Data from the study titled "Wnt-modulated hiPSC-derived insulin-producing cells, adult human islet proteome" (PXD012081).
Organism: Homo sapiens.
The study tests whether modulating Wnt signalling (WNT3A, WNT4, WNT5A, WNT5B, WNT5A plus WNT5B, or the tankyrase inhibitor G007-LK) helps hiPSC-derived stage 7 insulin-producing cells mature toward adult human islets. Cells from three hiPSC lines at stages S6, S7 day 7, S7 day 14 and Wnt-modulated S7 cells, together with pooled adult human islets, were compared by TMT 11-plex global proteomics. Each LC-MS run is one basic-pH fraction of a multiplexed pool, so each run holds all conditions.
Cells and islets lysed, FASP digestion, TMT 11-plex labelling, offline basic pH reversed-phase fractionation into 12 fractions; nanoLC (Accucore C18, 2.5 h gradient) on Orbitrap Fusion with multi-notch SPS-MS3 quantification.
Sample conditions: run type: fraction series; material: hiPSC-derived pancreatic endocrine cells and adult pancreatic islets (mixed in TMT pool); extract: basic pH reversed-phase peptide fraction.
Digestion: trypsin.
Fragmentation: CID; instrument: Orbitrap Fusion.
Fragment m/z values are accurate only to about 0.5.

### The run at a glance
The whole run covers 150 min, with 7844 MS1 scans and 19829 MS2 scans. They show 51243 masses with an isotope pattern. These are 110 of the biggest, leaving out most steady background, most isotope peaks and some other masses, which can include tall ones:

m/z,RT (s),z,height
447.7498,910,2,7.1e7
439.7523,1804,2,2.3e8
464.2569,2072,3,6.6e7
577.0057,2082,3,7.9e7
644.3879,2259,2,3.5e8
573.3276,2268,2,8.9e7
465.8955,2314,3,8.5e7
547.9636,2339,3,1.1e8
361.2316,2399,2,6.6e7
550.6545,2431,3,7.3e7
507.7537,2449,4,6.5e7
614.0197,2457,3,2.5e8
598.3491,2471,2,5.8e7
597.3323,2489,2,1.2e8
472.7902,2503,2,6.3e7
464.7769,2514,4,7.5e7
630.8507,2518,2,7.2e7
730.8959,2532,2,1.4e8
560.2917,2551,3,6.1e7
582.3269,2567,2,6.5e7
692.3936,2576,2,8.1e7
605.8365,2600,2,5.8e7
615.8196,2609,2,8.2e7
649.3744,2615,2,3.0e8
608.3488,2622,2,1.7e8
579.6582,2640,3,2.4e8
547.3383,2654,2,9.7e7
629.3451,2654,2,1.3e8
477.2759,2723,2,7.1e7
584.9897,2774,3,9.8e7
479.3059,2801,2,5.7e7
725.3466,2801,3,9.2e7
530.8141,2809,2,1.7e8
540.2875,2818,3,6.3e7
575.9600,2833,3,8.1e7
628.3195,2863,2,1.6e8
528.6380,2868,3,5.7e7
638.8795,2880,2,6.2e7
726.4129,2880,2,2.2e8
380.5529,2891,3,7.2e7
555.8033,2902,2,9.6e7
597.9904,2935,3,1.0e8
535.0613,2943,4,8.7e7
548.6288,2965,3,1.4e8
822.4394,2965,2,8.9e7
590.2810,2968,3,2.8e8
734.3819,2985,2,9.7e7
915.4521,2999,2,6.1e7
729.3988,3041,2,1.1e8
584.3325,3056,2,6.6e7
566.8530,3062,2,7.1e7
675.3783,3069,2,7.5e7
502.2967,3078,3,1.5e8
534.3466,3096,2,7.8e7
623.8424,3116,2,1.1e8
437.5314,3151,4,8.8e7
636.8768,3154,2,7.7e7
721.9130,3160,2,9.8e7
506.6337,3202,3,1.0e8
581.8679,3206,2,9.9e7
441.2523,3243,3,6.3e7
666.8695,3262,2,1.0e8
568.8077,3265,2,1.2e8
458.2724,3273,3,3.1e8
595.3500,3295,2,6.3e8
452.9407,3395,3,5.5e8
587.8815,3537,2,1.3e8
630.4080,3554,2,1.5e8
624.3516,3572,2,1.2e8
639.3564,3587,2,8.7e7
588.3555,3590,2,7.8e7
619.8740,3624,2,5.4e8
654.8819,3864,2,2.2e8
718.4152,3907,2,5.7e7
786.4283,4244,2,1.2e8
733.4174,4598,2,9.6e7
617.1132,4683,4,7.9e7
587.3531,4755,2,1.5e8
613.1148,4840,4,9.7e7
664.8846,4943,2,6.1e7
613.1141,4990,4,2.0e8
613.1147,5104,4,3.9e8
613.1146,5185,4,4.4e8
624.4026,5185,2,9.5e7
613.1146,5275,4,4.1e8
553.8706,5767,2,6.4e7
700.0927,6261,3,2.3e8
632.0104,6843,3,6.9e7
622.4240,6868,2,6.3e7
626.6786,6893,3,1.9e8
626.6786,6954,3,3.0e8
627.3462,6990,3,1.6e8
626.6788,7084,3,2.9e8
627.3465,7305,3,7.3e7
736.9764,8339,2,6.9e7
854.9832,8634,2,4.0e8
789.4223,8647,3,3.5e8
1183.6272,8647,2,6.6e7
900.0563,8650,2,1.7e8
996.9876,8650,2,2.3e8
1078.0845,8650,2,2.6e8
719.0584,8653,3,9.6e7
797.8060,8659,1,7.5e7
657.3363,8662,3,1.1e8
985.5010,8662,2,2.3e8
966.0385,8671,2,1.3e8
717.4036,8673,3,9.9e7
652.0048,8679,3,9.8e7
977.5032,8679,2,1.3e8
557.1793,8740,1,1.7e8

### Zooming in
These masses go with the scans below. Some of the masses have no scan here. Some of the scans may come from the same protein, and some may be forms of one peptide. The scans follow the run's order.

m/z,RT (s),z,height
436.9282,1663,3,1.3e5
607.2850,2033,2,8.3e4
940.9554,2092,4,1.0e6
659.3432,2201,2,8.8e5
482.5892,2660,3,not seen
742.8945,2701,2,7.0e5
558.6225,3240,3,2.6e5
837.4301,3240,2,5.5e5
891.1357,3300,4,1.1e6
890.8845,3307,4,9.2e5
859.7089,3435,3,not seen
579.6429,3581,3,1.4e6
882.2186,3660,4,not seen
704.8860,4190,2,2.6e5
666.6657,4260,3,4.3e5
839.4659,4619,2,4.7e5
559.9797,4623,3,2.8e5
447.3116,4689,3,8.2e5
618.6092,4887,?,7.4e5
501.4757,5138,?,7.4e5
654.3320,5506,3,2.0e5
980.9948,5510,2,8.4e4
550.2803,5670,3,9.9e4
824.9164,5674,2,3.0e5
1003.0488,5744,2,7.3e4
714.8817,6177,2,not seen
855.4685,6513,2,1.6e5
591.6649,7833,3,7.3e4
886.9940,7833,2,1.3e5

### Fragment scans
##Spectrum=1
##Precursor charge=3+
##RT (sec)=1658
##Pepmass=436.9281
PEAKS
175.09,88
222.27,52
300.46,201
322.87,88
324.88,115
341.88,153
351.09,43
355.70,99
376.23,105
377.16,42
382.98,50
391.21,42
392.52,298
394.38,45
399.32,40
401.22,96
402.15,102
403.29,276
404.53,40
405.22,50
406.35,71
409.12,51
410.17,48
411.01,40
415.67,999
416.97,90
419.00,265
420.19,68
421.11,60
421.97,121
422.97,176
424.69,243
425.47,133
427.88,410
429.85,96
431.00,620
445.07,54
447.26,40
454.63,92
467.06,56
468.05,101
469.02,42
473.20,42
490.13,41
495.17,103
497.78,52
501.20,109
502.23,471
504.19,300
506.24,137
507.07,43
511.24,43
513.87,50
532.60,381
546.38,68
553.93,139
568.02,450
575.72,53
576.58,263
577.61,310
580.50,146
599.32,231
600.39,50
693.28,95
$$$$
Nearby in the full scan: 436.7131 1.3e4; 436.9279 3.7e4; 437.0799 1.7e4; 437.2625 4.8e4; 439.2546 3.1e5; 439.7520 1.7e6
Top hit: [TMT6plex]-GRPGLPGAAGAR (confidence 0.95)
Ion assignments: 175.09 [y1] | 502.23 [y6] | 599.32 [y7] | 300.46 [y7^2] | 341.88 [y11^3] | 355.70 [b5^2] | 504.19 [b9^2] | 532.60 [b10^2] | 568.02 [b11^2] | 431.00 [precursor-H2O^3] | 600.39 [y7+i]

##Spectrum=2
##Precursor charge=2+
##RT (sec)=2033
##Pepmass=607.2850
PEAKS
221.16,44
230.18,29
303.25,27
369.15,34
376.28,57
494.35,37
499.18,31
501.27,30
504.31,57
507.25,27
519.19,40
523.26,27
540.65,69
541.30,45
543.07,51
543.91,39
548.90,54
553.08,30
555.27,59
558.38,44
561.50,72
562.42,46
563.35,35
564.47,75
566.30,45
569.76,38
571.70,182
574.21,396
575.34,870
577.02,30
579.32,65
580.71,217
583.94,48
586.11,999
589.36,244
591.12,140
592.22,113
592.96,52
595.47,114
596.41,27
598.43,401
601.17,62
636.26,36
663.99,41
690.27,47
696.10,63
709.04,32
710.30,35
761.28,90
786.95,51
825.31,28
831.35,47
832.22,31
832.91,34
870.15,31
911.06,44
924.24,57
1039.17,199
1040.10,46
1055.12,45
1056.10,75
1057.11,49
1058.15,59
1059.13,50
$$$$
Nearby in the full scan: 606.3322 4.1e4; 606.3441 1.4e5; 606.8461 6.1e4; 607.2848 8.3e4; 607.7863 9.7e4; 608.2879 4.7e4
Top hit: [TMT6plex]-NC[Carbamidomethyl]WAYDR (confidence 0.90)
Ion assignments: 710.30 [y5] | 870.15 [y6] | 504.31 [b2] | 690.27 [b3] | 761.28 [b4] | 924.24 [b5] | 1039.17 [b6] | 598.43 [precursor-H2O^2] | 1040.10 [b6+i]

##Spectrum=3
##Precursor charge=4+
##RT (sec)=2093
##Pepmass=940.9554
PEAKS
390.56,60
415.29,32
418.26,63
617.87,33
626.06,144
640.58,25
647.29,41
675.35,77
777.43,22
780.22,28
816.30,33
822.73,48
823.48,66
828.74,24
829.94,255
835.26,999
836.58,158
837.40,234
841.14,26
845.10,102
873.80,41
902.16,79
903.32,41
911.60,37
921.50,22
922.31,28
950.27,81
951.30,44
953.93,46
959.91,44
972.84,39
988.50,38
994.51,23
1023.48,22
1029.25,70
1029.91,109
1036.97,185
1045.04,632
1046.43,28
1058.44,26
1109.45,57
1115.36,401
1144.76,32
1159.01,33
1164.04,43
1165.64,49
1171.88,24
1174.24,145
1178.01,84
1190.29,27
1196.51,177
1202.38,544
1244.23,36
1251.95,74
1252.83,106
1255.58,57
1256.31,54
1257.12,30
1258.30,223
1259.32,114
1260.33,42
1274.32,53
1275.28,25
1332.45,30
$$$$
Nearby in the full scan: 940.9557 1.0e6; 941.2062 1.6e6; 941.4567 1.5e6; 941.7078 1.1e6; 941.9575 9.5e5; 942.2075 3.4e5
Top hit: [TMT6plex]-GMP[Oxidation]GSP[Oxidation]GGPGSDGK[TMT6plex]P[Oxidation]GPP[Oxidation]GSQGESGRP[Oxidation]GPP[Oxidation]GPSGPR (confidence 0.55); [TMT6plex]-GMP[Oxidation]GSP[Oxidation]GGPGSDGK[TMT6plex]P[Oxidation]GP[Oxidation]PGSQGESGRP[Oxidation]GPP[Oxidation]GPSGPR (confidence 0.05)
Same sequence; the site is what is uncertain.
Ion assignments for the first candidate: 780.22 [y8] | 837.40 [y9] | 950.27 [y10] | 626.06 [y13^2] | 959.91 [y20^2] | 1045.04 [y22^2] | 1251.95 [y24^2] | 835.26 [y24^3] | 1115.36 [y34^3] | 675.35 [b5] | 845.10 [b7] | 1258.30 [b12] | 836.58 [b14^2] | 951.30 [y10+i] | 1259.32 [b12+i]

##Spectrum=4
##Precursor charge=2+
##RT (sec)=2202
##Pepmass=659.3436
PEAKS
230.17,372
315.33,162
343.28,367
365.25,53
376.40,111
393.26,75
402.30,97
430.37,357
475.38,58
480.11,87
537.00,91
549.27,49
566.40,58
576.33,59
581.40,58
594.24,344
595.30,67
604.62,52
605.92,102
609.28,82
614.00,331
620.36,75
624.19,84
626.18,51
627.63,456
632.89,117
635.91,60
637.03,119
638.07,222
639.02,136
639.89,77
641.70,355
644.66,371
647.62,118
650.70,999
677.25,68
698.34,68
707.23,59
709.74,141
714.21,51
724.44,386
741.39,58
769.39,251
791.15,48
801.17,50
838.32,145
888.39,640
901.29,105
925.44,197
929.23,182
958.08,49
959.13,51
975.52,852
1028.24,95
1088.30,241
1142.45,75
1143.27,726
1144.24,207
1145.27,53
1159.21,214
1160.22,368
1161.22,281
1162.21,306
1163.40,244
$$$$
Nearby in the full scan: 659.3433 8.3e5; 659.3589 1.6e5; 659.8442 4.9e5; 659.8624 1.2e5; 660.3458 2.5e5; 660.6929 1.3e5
Top hit: [TMT6plex]-LSPNGAC[Carbamidomethyl]VDR (confidence 0.99)
Ion assignments: 549.27 [y4] | 620.36 [y5] | 677.25 [y6] | 791.15 [y7] | 888.39 [y8] | 975.52 [y9] | 343.28 [b1] | 430.37 [b2] | 698.34 [b5] | 769.39 [b6] | 624.19 [b4-NH3] | 315.33 [a1] | 402.30 [a2] | 741.39 [a6] | 650.70 [precursor-H2O^2]

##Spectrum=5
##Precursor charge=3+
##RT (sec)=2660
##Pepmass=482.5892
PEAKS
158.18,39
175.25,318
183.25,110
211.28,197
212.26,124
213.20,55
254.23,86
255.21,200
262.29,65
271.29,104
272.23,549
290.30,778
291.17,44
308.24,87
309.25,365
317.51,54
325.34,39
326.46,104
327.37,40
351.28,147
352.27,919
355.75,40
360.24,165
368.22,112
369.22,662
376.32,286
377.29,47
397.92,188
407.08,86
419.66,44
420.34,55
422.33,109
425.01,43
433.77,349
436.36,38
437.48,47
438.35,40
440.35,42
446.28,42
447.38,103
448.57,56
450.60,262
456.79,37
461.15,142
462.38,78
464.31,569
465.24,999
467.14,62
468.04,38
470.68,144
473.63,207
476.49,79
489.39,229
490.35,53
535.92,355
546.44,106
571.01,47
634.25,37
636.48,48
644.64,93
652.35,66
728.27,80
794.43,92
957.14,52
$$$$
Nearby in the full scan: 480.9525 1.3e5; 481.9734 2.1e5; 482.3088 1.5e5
Top hit: [TMT6plex]-M[Oxidation]EQC[Carbamidomethyl]YLK[TMT6plex] (confidence 0.90)
Ion assignments: 376.32 [y1] | 489.39 [y2] | 652.35 [y3] | 407.08 [y4^2] | 634.25 [b3] | 794.43 [b4] | 397.92 [b4^2] | 470.68 [y5^2 or b5-H2O^2] | 490.35 [y2+i]

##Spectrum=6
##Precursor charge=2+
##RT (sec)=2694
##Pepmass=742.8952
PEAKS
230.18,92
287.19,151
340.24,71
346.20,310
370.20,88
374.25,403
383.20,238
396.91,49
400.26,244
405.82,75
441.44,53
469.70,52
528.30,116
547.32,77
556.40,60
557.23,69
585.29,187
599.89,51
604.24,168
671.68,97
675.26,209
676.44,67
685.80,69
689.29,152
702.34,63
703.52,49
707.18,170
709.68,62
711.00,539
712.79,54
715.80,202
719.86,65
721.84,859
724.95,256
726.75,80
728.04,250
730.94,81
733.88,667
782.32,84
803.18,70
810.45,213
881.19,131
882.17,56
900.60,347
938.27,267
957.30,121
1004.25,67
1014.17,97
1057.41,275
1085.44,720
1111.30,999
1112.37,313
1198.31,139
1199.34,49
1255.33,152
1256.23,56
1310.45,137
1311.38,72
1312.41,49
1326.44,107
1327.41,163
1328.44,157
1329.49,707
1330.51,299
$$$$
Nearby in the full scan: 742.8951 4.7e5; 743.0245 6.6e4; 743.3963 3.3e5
Top hit: [TMT6plex]-GSPGGPGAAGFPGAR (confidence 0.99)
Ion assignments: 400.26 [y4] | 547.32 [y5] | 604.24 [y6] | 675.26 [y7] | 803.18 [y9] | 900.60 [y10] | 957.30 [y11] | 1111.30 [y13] | 556.40 [y13^2] | 1198.31 [y14] | 599.89 [y14^2] | 287.19 [b1] | 374.25 [b2] | 528.30 [b4] | 585.29 [b5] | 810.45 [b8] | 881.19 [b9] | 938.27 [b10] | 1085.44 [b11] | 1310.45 [b14] | 383.20 [y4-NH3] | 346.20 [a2] | 557.23 [a5] | 733.88 [precursor-H2O^2] | 676.44 [y7+i] | 882.17 [b9+i] | 1112.37 [y13+i] | 1199.34 [y14+i] | 1311.38 [b14+i]

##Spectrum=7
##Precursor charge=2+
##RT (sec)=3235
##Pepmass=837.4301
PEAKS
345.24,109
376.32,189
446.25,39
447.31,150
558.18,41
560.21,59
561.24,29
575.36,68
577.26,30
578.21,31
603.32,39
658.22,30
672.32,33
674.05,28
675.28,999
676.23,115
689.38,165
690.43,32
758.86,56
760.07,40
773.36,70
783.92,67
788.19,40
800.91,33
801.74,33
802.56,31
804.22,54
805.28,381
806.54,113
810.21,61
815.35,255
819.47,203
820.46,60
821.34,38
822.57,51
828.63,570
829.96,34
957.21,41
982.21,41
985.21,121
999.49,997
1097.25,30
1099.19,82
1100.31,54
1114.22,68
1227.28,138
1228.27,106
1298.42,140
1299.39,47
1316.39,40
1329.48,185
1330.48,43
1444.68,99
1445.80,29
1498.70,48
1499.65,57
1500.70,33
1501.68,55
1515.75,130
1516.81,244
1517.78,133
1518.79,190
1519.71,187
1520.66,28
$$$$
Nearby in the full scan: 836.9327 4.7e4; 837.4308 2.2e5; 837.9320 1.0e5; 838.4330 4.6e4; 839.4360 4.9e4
Top hit: [TMT6plex]-DTNDYFNQAK[TMT6plex] (confidence 0.99)
Ion assignments: 376.32 [y1] | 447.31 [y2] | 575.36 [y3] | 689.38 [y4] | 999.49 [y6] | 1329.48 [y9] | 345.24 [b1] | 446.25 [b2] | 560.21 [b3] | 675.28 [b4] | 985.21 [b6] | 1099.19 [b7] | 1227.28 [b8] | 1298.42 [b9] | 672.32 [y4-NH3] | 819.47 [y5-NH3] | 658.22 [b4-NH3] | 810.21 [a5] | 828.63 [precursor-H2O^2] | 561.24 [b3+i] | 676.23 [b4+i] | 690.43 [y4+i] | 820.46 [y5-NH3+i] | 1100.31 [b7+i] | 1228.27 [b8+i] | 1299.39 [b9+i] | 1330.48 [y9+i]

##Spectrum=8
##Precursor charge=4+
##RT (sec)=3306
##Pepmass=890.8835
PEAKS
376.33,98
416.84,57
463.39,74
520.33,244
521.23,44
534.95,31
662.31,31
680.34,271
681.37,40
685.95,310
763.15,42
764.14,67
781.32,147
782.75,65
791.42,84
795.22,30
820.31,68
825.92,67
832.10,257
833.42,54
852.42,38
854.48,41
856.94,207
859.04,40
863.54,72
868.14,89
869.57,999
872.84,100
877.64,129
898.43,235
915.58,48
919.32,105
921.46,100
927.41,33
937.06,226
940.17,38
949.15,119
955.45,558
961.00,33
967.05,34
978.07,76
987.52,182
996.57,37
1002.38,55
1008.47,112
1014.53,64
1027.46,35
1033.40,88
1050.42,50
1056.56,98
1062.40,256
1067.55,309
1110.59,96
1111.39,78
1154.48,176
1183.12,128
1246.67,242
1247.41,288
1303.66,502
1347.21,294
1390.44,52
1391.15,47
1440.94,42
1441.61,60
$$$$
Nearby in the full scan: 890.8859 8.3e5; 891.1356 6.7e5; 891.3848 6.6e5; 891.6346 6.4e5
Top hit: [TMT6plex]-NSC[Carbamidomethyl]GDGFC[Carbamidomethyl]SRPNMC[Carbamidomethyl]TC[Carbamidomethyl]SSGQISSTC[Carbamidomethyl]GSK[TMT6plex] (confidence 0.99)
Ion assignments: 376.33 [y1] | 463.39 [y2] | 520.33 [y3] | 680.34 [y4] | 781.32 [y5] | 955.45 [y7] | 534.95 [y8^2] | 820.31 [b6] | 685.95 [b10^2] | 791.42 [b12^2] | 856.94 [b13^2] | 937.06 [b14^2] | 987.52 [b15^2] | 1067.55 [b16^2] | 1154.48 [b18^2] | 1183.12 [b19^2] | 1247.41 [b20^2] | 1303.66 [b21^2] | 1347.21 [b22^2] | 662.31 [y4-H2O] | 521.23 [y3+i] | 681.37 [y4+i]

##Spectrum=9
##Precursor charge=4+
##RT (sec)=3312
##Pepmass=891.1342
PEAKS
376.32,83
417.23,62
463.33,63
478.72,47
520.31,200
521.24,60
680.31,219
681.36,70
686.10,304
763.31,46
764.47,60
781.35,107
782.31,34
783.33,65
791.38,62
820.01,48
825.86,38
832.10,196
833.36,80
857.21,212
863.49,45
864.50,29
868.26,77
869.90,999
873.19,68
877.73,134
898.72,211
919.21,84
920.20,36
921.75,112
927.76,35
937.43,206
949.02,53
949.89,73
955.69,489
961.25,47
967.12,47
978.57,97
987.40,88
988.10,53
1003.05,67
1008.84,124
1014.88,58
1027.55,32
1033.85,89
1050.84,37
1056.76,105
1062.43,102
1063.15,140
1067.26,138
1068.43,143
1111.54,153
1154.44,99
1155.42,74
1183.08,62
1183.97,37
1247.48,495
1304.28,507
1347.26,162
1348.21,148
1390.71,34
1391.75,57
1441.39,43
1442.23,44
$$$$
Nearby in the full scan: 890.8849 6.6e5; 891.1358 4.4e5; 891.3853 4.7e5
Top hit: [TMT6plex]-NSC[Carbamidomethyl]GDGFC[Carbamidomethyl]SRPNMC[Carbamidomethyl]TC[Carbamidomethyl]SSGQISSTC[Carbamidomethyl]GSK[TMT6plex] picked at isotope +1 (confidence 0.85); [TMT6plex]-NSC[Carbamidomethyl]GDGFC[Carbamidomethyl]SRPNMC[Carbamidomethyl]TC[Carbamidomethyl]SSGQ[Deamidated]ISSTC[Carbamidomethyl]GSK[TMT6plex] (confidence 0.10)
The extra dalton could be deamidation or an isotope peak.
Ion assignments for the first candidate: 376.32 [y1] | 463.33 [y2] | 520.31 [y3] | 680.31 [y4] | 781.35 [y5] | 868.26 [y6] | 1068.43 [y8] | 686.10 [b10^2] | 791.38 [b12^2] | 857.21 [b13^2] | 987.40 [b15^2] | 1154.44 [b18^2] | 1183.08 [b19^2] | 1247.48 [b20^2] | 1347.26 [b22^2] | 978.57 [b15-H2O^2] | 1067.26 [b16^2 or y27-H2O^3] | 521.24 [y3+i] | 681.36 [y4+i] | 782.31 [y5+i]

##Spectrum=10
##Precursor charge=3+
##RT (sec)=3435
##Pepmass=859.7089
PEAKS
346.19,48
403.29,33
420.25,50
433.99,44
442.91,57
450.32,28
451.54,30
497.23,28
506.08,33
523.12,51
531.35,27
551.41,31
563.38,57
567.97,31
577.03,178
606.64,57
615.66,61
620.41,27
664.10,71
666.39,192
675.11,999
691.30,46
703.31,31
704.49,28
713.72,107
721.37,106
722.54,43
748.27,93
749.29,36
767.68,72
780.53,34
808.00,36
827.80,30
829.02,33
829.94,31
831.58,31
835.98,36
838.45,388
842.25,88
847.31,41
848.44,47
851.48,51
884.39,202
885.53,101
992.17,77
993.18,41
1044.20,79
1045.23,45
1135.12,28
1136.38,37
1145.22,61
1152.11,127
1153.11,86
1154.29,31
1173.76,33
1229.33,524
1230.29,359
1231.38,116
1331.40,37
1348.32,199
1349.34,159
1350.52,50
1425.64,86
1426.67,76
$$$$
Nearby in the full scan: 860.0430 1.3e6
Top hit: [TMT6plex]-GYIGTYC[Carbamidomethyl]GQPVC[Carbamidomethyl]EN[Deamidated]GC[Carbamidomethyl]QNGGR (confidence 0.95)
Ion assignments: 748.27 [y7] | 992.17 [y9] | 1152.11 [y10] | 577.03 [y10^2] | 1348.32 [y12] | 675.11 [y12^2] | 847.31 [y15^2] | 721.37 [b5] | 884.39 [b6] | 1044.20 [b7] | 1229.33 [b9] | 1425.64 [b11] | 713.72 [b11^2] | 722.54 [b5+i] | 749.29 [y7+i] | 885.53 [b6+i] | 993.18 [y9+i] | 1045.23 [b7+i] | 1153.11 [y10+i] | 1230.29 [b9+i] | 1349.34 [y12+i] | 1426.67 [b11+i]

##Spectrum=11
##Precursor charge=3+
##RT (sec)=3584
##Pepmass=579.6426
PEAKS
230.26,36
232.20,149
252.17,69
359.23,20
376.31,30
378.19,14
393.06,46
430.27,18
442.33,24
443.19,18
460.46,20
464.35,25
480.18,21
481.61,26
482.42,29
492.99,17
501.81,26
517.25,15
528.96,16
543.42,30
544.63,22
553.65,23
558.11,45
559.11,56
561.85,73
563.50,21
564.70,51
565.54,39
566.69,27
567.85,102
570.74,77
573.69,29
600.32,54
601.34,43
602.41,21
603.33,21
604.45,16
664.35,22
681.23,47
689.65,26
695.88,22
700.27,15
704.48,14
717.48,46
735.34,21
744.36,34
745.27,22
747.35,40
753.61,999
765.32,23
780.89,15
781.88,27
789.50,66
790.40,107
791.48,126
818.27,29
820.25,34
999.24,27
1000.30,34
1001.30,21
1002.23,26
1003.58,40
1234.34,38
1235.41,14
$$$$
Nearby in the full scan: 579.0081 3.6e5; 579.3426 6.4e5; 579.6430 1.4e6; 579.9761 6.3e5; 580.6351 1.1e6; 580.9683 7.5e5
Top hit: [TMT6plex]-EAIGFATTVDRDGR (confidence 0.99)
Ion assignments: 232.20 [y2] | 717.48 [y6] | 430.27 [b2] | 543.42 [b3] | 747.35 [b5] | 695.88 [b11^2] | 753.61 [b12^2] | 781.88 [b13^2] | 790.40 [a6]

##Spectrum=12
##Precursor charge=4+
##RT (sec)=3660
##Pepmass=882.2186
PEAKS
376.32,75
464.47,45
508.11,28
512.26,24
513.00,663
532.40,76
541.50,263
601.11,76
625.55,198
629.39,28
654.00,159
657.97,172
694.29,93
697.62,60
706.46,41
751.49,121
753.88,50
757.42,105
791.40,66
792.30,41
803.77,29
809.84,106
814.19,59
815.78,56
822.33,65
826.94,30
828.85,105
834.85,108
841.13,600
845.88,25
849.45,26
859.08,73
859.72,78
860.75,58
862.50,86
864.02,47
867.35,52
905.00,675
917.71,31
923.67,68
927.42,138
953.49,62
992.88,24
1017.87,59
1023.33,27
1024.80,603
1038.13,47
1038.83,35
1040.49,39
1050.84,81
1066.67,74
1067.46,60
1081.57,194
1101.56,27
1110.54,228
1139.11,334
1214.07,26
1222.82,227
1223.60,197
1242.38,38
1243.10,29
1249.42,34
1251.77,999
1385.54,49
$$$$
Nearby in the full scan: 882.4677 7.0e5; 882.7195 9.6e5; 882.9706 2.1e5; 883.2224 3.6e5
Top hit: [TMT6plex]-GAP[Oxidation]GEK[TMT6plex]GEGGPP[Oxidation]GVAGPP[Oxidation]GGSGPAGPP[Oxidation]GPQGVK[TMT6plex] (confidence 0.60)
Ion assignments: 376.32 [y1] | 532.40 [y3] | 757.42 [y5] | 927.42 [y7] | 1024.80 [y8] | 513.00 [y8^2] | 1081.57 [y9] | 541.50 [y9^2] | 625.55 [y11^2] | 654.00 [y12^2] | 923.67 [y19^2] | 657.97 [b10^2] | 706.46 [b11^2] | 791.40 [b13^2] | 841.13 [b14^2] | 905.00 [b16^2] | 953.49 [b17^2] | 1110.54 [b21^2] | 1139.11 [b22^2] | 1251.77 [b25^2]

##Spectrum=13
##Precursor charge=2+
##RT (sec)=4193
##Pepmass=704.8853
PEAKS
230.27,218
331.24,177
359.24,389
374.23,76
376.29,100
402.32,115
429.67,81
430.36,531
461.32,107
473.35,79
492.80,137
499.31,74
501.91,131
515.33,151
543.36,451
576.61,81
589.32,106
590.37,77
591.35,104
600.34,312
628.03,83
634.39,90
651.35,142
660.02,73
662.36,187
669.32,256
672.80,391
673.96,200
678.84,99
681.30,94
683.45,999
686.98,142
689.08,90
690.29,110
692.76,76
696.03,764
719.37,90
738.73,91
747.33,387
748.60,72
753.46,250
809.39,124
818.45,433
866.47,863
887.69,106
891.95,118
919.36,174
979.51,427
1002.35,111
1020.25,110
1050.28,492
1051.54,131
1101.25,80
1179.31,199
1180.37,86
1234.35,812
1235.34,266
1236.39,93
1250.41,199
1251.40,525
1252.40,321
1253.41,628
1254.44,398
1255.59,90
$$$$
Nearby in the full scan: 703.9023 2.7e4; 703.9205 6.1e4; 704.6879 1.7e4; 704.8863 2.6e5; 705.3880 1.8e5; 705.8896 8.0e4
Relative to scan 11, the neutral mass is about 328.15 Da lighter. Recurring here: scan 11's b2, b3 and b5.
Top hit: [TMT6plex]-EAIGFATTVDR (confidence 0.99)
Ion assignments: 591.35 [y5] | 662.36 [y6] | 809.39 [y7] | 866.47 [y8] | 979.51 [y9] | 359.24 [b1] | 430.36 [b2] | 543.36 [b3] | 600.34 [b4] | 747.33 [b5] | 818.45 [b6] | 919.36 [b7] | 473.35 [y4-NH3] | 331.24 [a1] | 402.32 [a2] | 515.33 [a3] | 696.03 [precursor-H2O^2]

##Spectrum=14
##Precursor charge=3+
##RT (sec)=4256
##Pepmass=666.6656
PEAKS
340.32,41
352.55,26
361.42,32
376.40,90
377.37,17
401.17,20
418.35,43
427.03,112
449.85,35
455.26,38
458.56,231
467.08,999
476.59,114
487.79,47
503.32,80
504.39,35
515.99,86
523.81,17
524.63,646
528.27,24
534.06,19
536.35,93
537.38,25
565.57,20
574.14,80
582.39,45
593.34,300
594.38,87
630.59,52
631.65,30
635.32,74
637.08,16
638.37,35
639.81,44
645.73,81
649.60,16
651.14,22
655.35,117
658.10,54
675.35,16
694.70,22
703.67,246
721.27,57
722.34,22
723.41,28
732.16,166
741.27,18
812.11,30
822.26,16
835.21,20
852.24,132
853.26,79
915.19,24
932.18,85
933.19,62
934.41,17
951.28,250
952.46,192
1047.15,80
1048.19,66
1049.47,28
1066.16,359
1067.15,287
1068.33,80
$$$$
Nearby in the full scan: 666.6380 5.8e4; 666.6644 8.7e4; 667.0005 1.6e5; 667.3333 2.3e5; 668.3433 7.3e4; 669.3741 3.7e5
Top hit: [TMT6plex]-SGEYWVDPNQGC[Carbamidomethyl]K[TMT6plex] (confidence 0.99)
Ion assignments: 536.35 [y2] | 593.34 [y3] | 721.27 [y4] | 835.21 [y5] | 932.18 [y6] | 1047.15 [y7] | 503.32 [b3] | 852.24 [b5] | 951.28 [b6] | 476.59 [b6^2] | 1066.16 [b7] | 703.67 [b10^2] | 732.16 [b11^2] | 467.08 [y6^2 or b6-H2O^2] | 524.63 [y7^2 or b7-H2O^2] | 504.39 [b3+i] | 537.38 [y2+i] | 594.38 [y3+i] | 722.34 [y4+i] | 853.26 [b5+i] | 933.19 [y6+i] | 952.46 [b6+i] | 1048.19 [y7+i] | 1067.15 [b7+i]

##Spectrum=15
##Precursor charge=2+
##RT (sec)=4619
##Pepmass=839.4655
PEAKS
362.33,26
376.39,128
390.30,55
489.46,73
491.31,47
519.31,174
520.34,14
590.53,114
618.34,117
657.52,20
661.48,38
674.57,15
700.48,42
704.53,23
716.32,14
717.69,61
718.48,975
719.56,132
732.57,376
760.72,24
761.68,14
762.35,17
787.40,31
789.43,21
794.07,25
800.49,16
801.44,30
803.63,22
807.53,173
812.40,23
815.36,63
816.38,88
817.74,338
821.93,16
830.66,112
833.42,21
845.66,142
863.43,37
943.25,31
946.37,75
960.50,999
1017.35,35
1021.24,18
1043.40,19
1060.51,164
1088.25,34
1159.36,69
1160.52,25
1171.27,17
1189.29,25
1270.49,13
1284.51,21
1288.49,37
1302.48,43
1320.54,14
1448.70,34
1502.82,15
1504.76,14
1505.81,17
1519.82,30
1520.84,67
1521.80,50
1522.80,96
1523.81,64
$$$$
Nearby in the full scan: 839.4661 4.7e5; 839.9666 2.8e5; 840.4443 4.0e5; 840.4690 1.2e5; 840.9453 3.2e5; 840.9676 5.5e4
Top hit: [TMT6plex]-C[Carbamidomethyl]EVNIN[Deamidated]GATLK[TMT6plex] (confidence 0.99)
Ion assignments: 376.39 [y1] | 489.46 [y2] | 590.53 [y3] | 661.48 [y4] | 718.48 [y5] | 833.42 [y6] | 390.30 [b1] | 519.31 [b2] | 618.34 [b3] | 732.57 [b4] | 845.66 [b5] | 960.50 [b6] | 1017.35 [b7] | 700.48 [y5-H2O] | 816.38 [y6-NH3] | 362.33 [a1] | 491.31 [a2] | 704.53 [a4] | 1060.51 [y8 or a8] | 830.66 [precursor-H2O^2] | 520.34 [b2+i] | 719.56 [y5+i]

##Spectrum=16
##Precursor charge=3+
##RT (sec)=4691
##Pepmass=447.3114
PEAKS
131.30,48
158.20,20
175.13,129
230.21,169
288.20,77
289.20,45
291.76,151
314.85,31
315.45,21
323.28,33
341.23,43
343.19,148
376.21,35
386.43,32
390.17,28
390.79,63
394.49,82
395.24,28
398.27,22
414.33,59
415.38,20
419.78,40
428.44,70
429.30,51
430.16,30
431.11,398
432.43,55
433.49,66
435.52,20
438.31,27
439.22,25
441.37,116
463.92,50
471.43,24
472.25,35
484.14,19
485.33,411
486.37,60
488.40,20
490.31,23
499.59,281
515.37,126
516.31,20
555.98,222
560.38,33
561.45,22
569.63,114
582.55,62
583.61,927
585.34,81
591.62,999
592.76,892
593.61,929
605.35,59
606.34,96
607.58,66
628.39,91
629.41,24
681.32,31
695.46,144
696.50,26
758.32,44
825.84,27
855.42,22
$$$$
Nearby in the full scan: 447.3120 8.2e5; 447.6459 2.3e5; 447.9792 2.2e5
Top hit: [TMT6plex]-LAAPLLK[TMT6plex]R (confidence 0.99)
Ion assignments: 175.13 [y1] | 428.44 [y5^2] | 463.92 [y6^2] | 499.59 [y7^2] | 343.19 [b1] | 414.33 [b2] | 485.33 [b3] | 582.55 [b4] | 291.76 [b4^2] | 695.46 [b5] | 583.61 [b7^2] | 515.37 [y2-NH3] | 628.39 [y3-NH3] | 441.37 [precursor-H2O^3] | 415.38 [b2+i] | 486.37 [b3+i] | 516.31 [y2-NH3+i] | 629.41 [y3-NH3+i] | 696.50 [b5+i]

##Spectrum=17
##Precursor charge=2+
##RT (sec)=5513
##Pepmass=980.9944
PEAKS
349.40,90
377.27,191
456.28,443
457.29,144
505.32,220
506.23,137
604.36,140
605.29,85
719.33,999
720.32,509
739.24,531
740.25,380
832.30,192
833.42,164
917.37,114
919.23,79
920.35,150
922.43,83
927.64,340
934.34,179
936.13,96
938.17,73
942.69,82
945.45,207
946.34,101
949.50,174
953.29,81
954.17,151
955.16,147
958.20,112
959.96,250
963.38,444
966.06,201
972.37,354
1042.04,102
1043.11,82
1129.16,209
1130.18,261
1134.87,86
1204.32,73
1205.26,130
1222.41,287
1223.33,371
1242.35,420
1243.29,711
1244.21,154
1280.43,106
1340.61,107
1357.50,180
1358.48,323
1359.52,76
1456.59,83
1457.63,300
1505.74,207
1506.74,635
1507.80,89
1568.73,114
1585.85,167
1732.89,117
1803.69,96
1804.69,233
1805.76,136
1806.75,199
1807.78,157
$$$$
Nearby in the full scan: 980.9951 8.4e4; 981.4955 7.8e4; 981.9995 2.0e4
Top hit: [TMT6plex]-FQVDISSSEGPEPSPR (confidence 0.99)
Ion assignments: 456.28 [y4] | 739.24 [y7] | 1129.16 [y11] | 1242.35 [y12] | 1357.50 [y13] | 1456.59 [y14] | 377.27 [b1] | 505.32 [b2] | 604.36 [b3] | 719.33 [b4] | 832.30 [b5] | 919.23 [b6] | 1222.41 [b9] | 1505.74 [b12] | 938.17 [y9-NH3] | 1204.32 [b9-H2O] | 1358.48 [b11-H2O] | 457.29 [y4+i] | 720.32 [b4+i]

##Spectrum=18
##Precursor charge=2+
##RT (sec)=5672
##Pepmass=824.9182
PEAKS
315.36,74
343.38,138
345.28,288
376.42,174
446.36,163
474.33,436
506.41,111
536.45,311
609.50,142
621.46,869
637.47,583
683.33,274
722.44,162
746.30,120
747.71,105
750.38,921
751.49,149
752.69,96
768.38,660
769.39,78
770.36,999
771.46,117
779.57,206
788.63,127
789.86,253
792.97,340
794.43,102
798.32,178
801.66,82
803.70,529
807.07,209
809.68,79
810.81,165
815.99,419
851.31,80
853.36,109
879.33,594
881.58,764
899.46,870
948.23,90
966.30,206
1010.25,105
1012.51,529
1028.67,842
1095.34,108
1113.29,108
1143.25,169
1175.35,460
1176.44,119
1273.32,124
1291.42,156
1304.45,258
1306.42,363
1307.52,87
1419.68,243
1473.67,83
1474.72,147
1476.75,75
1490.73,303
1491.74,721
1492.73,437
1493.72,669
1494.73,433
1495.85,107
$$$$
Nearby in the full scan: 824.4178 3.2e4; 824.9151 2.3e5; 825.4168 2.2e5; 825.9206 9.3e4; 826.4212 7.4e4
Top hit: [TMT6plex]-DEYLESFC[Carbamidomethyl]K[TMT6plex] (confidence 0.99)
Ion assignments: 376.42 [y1] | 536.45 [y2] | 683.33 [y3] | 770.36 [y4] | 899.46 [y5] | 1012.51 [y6] | 1175.35 [y7] | 1304.45 [y8] | 345.28 [b1] | 474.33 [b2] | 637.47 [b3] | 750.38 [b4] | 879.33 [b5] | 966.30 [b6] | 1113.29 [b7] | 1273.32 [b8] | 446.36 [a2] | 815.99 [precursor-H2O^2] | 751.49 [b4+i] | 771.46 [y4+i] | 1176.44 [y7+i]

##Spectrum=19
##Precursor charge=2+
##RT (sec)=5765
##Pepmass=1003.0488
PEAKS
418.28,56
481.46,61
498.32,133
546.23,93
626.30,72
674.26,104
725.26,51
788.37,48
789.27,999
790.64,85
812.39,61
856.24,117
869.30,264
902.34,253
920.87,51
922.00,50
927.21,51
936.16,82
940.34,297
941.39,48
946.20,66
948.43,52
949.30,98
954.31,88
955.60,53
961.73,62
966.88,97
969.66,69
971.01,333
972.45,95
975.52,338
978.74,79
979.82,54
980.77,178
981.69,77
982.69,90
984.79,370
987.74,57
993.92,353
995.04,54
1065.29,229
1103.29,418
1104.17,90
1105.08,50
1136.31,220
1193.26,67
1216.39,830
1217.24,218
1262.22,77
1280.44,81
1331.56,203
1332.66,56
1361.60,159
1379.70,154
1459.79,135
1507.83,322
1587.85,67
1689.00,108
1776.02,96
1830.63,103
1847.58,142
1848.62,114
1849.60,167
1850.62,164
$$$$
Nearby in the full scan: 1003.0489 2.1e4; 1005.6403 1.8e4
Top hit: [TMT6plex]-STQQDIYAGSVQPILR (confidence 0.99)
Ion assignments: 498.32 [y4] | 626.30 [y5] | 725.26 [y6] | 812.39 [y7] | 869.30 [y8] | 940.34 [y9] | 1103.29 [y10] | 1216.39 [y11] | 1331.56 [y12] | 1459.79 [y13] | 1689.00 [y15] | 418.28 [b2] | 546.23 [b3] | 674.26 [b4] | 789.27 [b5] | 902.34 [b6] | 1065.29 [b7] | 1136.31 [b8] | 1193.26 [b9] | 1280.44 [b10] | 1379.70 [b11] | 1507.83 [b12] | 1830.63 [b15] | 1361.60 [b11-H2O] | 993.92 [precursor-H2O^2] | 941.39 [y9+i] | 1104.17 [y10+i] | 1217.24 [y11+i] | 1332.66 [y12+i]

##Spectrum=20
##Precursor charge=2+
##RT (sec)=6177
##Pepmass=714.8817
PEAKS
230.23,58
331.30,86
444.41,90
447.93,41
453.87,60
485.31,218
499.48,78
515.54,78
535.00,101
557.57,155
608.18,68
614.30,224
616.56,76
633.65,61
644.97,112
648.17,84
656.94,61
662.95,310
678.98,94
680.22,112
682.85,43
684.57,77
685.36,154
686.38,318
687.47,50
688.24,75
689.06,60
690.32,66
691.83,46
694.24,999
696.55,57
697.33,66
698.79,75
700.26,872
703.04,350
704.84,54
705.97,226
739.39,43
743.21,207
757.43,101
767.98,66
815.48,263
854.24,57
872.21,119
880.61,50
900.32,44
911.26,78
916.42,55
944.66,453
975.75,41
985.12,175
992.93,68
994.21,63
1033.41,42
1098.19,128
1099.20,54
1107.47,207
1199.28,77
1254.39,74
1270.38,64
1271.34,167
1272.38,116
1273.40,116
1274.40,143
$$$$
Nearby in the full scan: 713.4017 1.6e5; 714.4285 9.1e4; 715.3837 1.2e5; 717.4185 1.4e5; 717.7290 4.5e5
Top hit: [TMT6plex]-TLLEEEYFR (confidence 0.99)
Ion assignments: 485.31 [y3] | 614.30 [y4] | 743.21 [y5] | 872.21 [y6] | 985.12 [y7] | 331.30 [b1] | 444.41 [b2] | 557.57 [b3] | 686.38 [b4] | 815.48 [b5] | 944.66 [b6] | 1107.47 [b7] | 854.24 [y6-H2O] | 916.42 [a6] | 705.97 [precursor-H2O^2] | 687.47 [b4+i]

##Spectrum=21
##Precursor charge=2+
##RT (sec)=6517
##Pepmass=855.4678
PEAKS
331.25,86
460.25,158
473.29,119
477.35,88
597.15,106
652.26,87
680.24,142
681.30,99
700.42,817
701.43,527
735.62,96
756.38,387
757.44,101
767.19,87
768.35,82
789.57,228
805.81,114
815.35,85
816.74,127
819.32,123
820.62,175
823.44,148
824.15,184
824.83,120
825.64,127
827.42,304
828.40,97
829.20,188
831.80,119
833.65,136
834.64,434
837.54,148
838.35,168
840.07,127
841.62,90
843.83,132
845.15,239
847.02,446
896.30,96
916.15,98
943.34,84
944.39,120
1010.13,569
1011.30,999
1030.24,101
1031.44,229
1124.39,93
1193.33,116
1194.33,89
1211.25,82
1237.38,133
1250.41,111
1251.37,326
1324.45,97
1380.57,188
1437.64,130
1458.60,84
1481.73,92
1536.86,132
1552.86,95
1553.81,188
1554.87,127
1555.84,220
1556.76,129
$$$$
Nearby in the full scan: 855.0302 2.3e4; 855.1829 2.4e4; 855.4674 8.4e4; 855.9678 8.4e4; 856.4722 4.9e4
Top hit: [TMT6plex]-TEGYSGADISIIVR (confidence 0.99)
Ion assignments: 700.42 [y6] | 815.35 [y7] | 943.34 [y9] | 597.15 [y11^2] | 1250.41 [y12] | 331.25 [b1] | 460.25 [b2] | 680.24 [b4] | 767.19 [b5] | 824.15 [b6] | 1010.13 [b8] | 652.26 [a4]

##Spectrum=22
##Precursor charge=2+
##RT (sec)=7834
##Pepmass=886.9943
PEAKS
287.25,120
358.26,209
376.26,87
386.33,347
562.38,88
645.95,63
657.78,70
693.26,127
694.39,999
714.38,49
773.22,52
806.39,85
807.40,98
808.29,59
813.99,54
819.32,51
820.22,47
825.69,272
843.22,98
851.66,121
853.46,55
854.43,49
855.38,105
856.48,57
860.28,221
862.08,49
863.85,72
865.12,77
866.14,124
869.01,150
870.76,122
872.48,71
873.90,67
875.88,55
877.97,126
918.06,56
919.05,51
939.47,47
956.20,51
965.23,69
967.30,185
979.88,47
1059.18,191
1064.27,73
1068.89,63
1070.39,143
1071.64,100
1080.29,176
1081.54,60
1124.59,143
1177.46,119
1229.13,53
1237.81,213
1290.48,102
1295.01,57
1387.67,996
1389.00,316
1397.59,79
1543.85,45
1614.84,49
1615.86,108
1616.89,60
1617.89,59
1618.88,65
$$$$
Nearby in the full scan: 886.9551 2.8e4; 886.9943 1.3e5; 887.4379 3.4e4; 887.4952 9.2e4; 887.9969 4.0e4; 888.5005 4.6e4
Top hit: [TMT6plex]-GVPPLLC[Carbamidomethyl]NMGEK[TMT6plex] (confidence 0.99)
Ion assignments: 376.26 [y1] | 807.40 [y5] | 967.30 [y6] | 1290.48 [y9] | 645.95 [y9^2] | 1387.67 [y10] | 694.39 [y10^2] | 287.25 [b1] | 386.33 [b2] | 806.39 [b6] | 1397.59 [b11] | 358.26 [a2 or y1-H2O] | 562.38 [y3 or b4-H2O] | 693.26 [y4 or b5] | 1080.29 [y7 or b8] | 877.97 [precursor-H2O^2] | 808.29 [y5+i]

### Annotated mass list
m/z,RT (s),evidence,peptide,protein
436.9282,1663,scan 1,[TMT6plex]-GRPGLPGAAGAR,COL3A1
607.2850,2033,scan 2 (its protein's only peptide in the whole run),[TMT6plex]-NC[Carbamidomethyl]WAYDR,EPHA1 (rests on one peptide)
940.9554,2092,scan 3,[TMT6plex]-GMP[Oxidation]GSP[Oxidation]GGPGSDGK[TMT6plex]P[Oxidation]GPP[Oxidation]GSQGESGRP[Oxidation]GPP[Oxidation]GPSGPR (uncertain),"COL3A1, if the peptide is right"
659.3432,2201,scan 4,[TMT6plex]-LSPNGAC[Carbamidomethyl]VDR,FBN2
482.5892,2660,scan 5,[TMT6plex]-M[Oxidation]EQC[Carbamidomethyl]YLK[TMT6plex],FBN2
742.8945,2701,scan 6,[TMT6plex]-GSPGGPGAAGFPGAR,COL3A1
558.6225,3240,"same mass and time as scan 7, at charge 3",[TMT6plex]-DTNDYFNQAK[TMT6plex],THADA
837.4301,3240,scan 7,[TMT6plex]-DTNDYFNQAK[TMT6plex],THADA
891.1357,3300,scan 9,[TMT6plex]-NSC[Carbamidomethyl]GDGFC[Carbamidomethyl]SRPNMC[Carbamidomethyl]TC[Carbamidomethyl]SSGQISSTC[Carbamidomethyl]GSK[TMT6plex] picked at isotope +1,FBN2
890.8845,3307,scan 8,[TMT6plex]-NSC[Carbamidomethyl]GDGFC[Carbamidomethyl]SRPNMC[Carbamidomethyl]TC[Carbamidomethyl]SSGQISSTC[Carbamidomethyl]GSK[TMT6plex],FBN2
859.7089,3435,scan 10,[TMT6plex]-GYIGTYC[Carbamidomethyl]GQPVC[Carbamidomethyl]EN[Deamidated]GC[Carbamidomethyl]QNGGR,FBN2
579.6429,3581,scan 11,[TMT6plex]-EAIGFATTVDRDGR,UBR2
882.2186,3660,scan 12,[TMT6plex]-GAP[Oxidation]GEK[TMT6plex]GEGGPP[Oxidation]GVAGPP[Oxidation]GGSGPAGPP[Oxidation]GPQGVK[TMT6plex] (uncertain),"COL3A1, if the peptide is right"
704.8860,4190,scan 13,[TMT6plex]-EAIGFATTVDR,UBR2
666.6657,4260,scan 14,[TMT6plex]-SGEYWVDPNQGC[Carbamidomethyl]K[TMT6plex],COL3A1
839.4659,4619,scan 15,[TMT6plex]-C[Carbamidomethyl]EVNIN[Deamidated]GATLK[TMT6plex],FBN2
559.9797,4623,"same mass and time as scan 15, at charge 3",[TMT6plex]-C[Carbamidomethyl]EVNIN[Deamidated]GATLK[TMT6plex],FBN2
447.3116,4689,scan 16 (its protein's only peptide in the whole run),[TMT6plex]-LAAPLLK[TMT6plex]R,ALDH18A1 (rests on one peptide)
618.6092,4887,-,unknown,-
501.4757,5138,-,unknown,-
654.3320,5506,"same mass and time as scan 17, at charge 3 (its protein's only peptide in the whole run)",[TMT6plex]-FQVDISSSEGPEPSPR,BRSK1 (rests on one peptide)
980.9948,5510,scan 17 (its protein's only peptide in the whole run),[TMT6plex]-FQVDISSSEGPEPSPR,BRSK1 (rests on one peptide)
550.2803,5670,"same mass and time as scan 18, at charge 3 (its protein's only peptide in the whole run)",[TMT6plex]-DEYLESFC[Carbamidomethyl]K[TMT6plex],CCDC80 (rests on one peptide)
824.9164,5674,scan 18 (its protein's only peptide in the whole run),[TMT6plex]-DEYLESFC[Carbamidomethyl]K[TMT6plex],CCDC80 (rests on one peptide)
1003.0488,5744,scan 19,[TMT6plex]-STQQDIYAGSVQPILR,KIF22
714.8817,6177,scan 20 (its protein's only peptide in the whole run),[TMT6plex]-TLLEEEYFR,MSH6 (rests on one peptide)
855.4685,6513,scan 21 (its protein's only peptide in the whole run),[TMT6plex]-TEGYSGADISIIVR,VPS4A (rests on one peptide)
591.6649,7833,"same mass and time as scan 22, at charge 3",[TMT6plex]-GVPPLLC[Carbamidomethyl]NMGEK[TMT6plex],THADA
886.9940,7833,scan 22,[TMT6plex]-GVPPLLC[Carbamidomethyl]NMGEK[TMT6plex],THADA

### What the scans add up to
- Scans 1, 6 and 14: 3 peptides of Collagen alpha-1(III) chain (COL3A1, P02461). These scans cover residues 309-320, 864-878 and 1274-1286 of its 1466 residues. Scans 3 and 12 may belong here too.
- Scans 4, 5, 8, 9, 10 and 15: 5 peptides of Fibrillin-2 (FBN2, P35556). These scans cover residues 117-144, 169-189, 907-917, 1000-1006 and 1884-1893 of its 2912 residues.
- Scans 7 and 22: 2 peptides of tRNA (32-2'-O)-methyltransferase regulator THADA (THADA, Q6YHU6). These scans cover residues 999-1008 and 1579-1590 of its 1953 residues.
- Scans 11 and 13: 2 peptides of E3 ubiquitin-protein ligase UBR2 (UBR2, Q8IWV8). These scans cover residues 256-269 of its 1755 residues.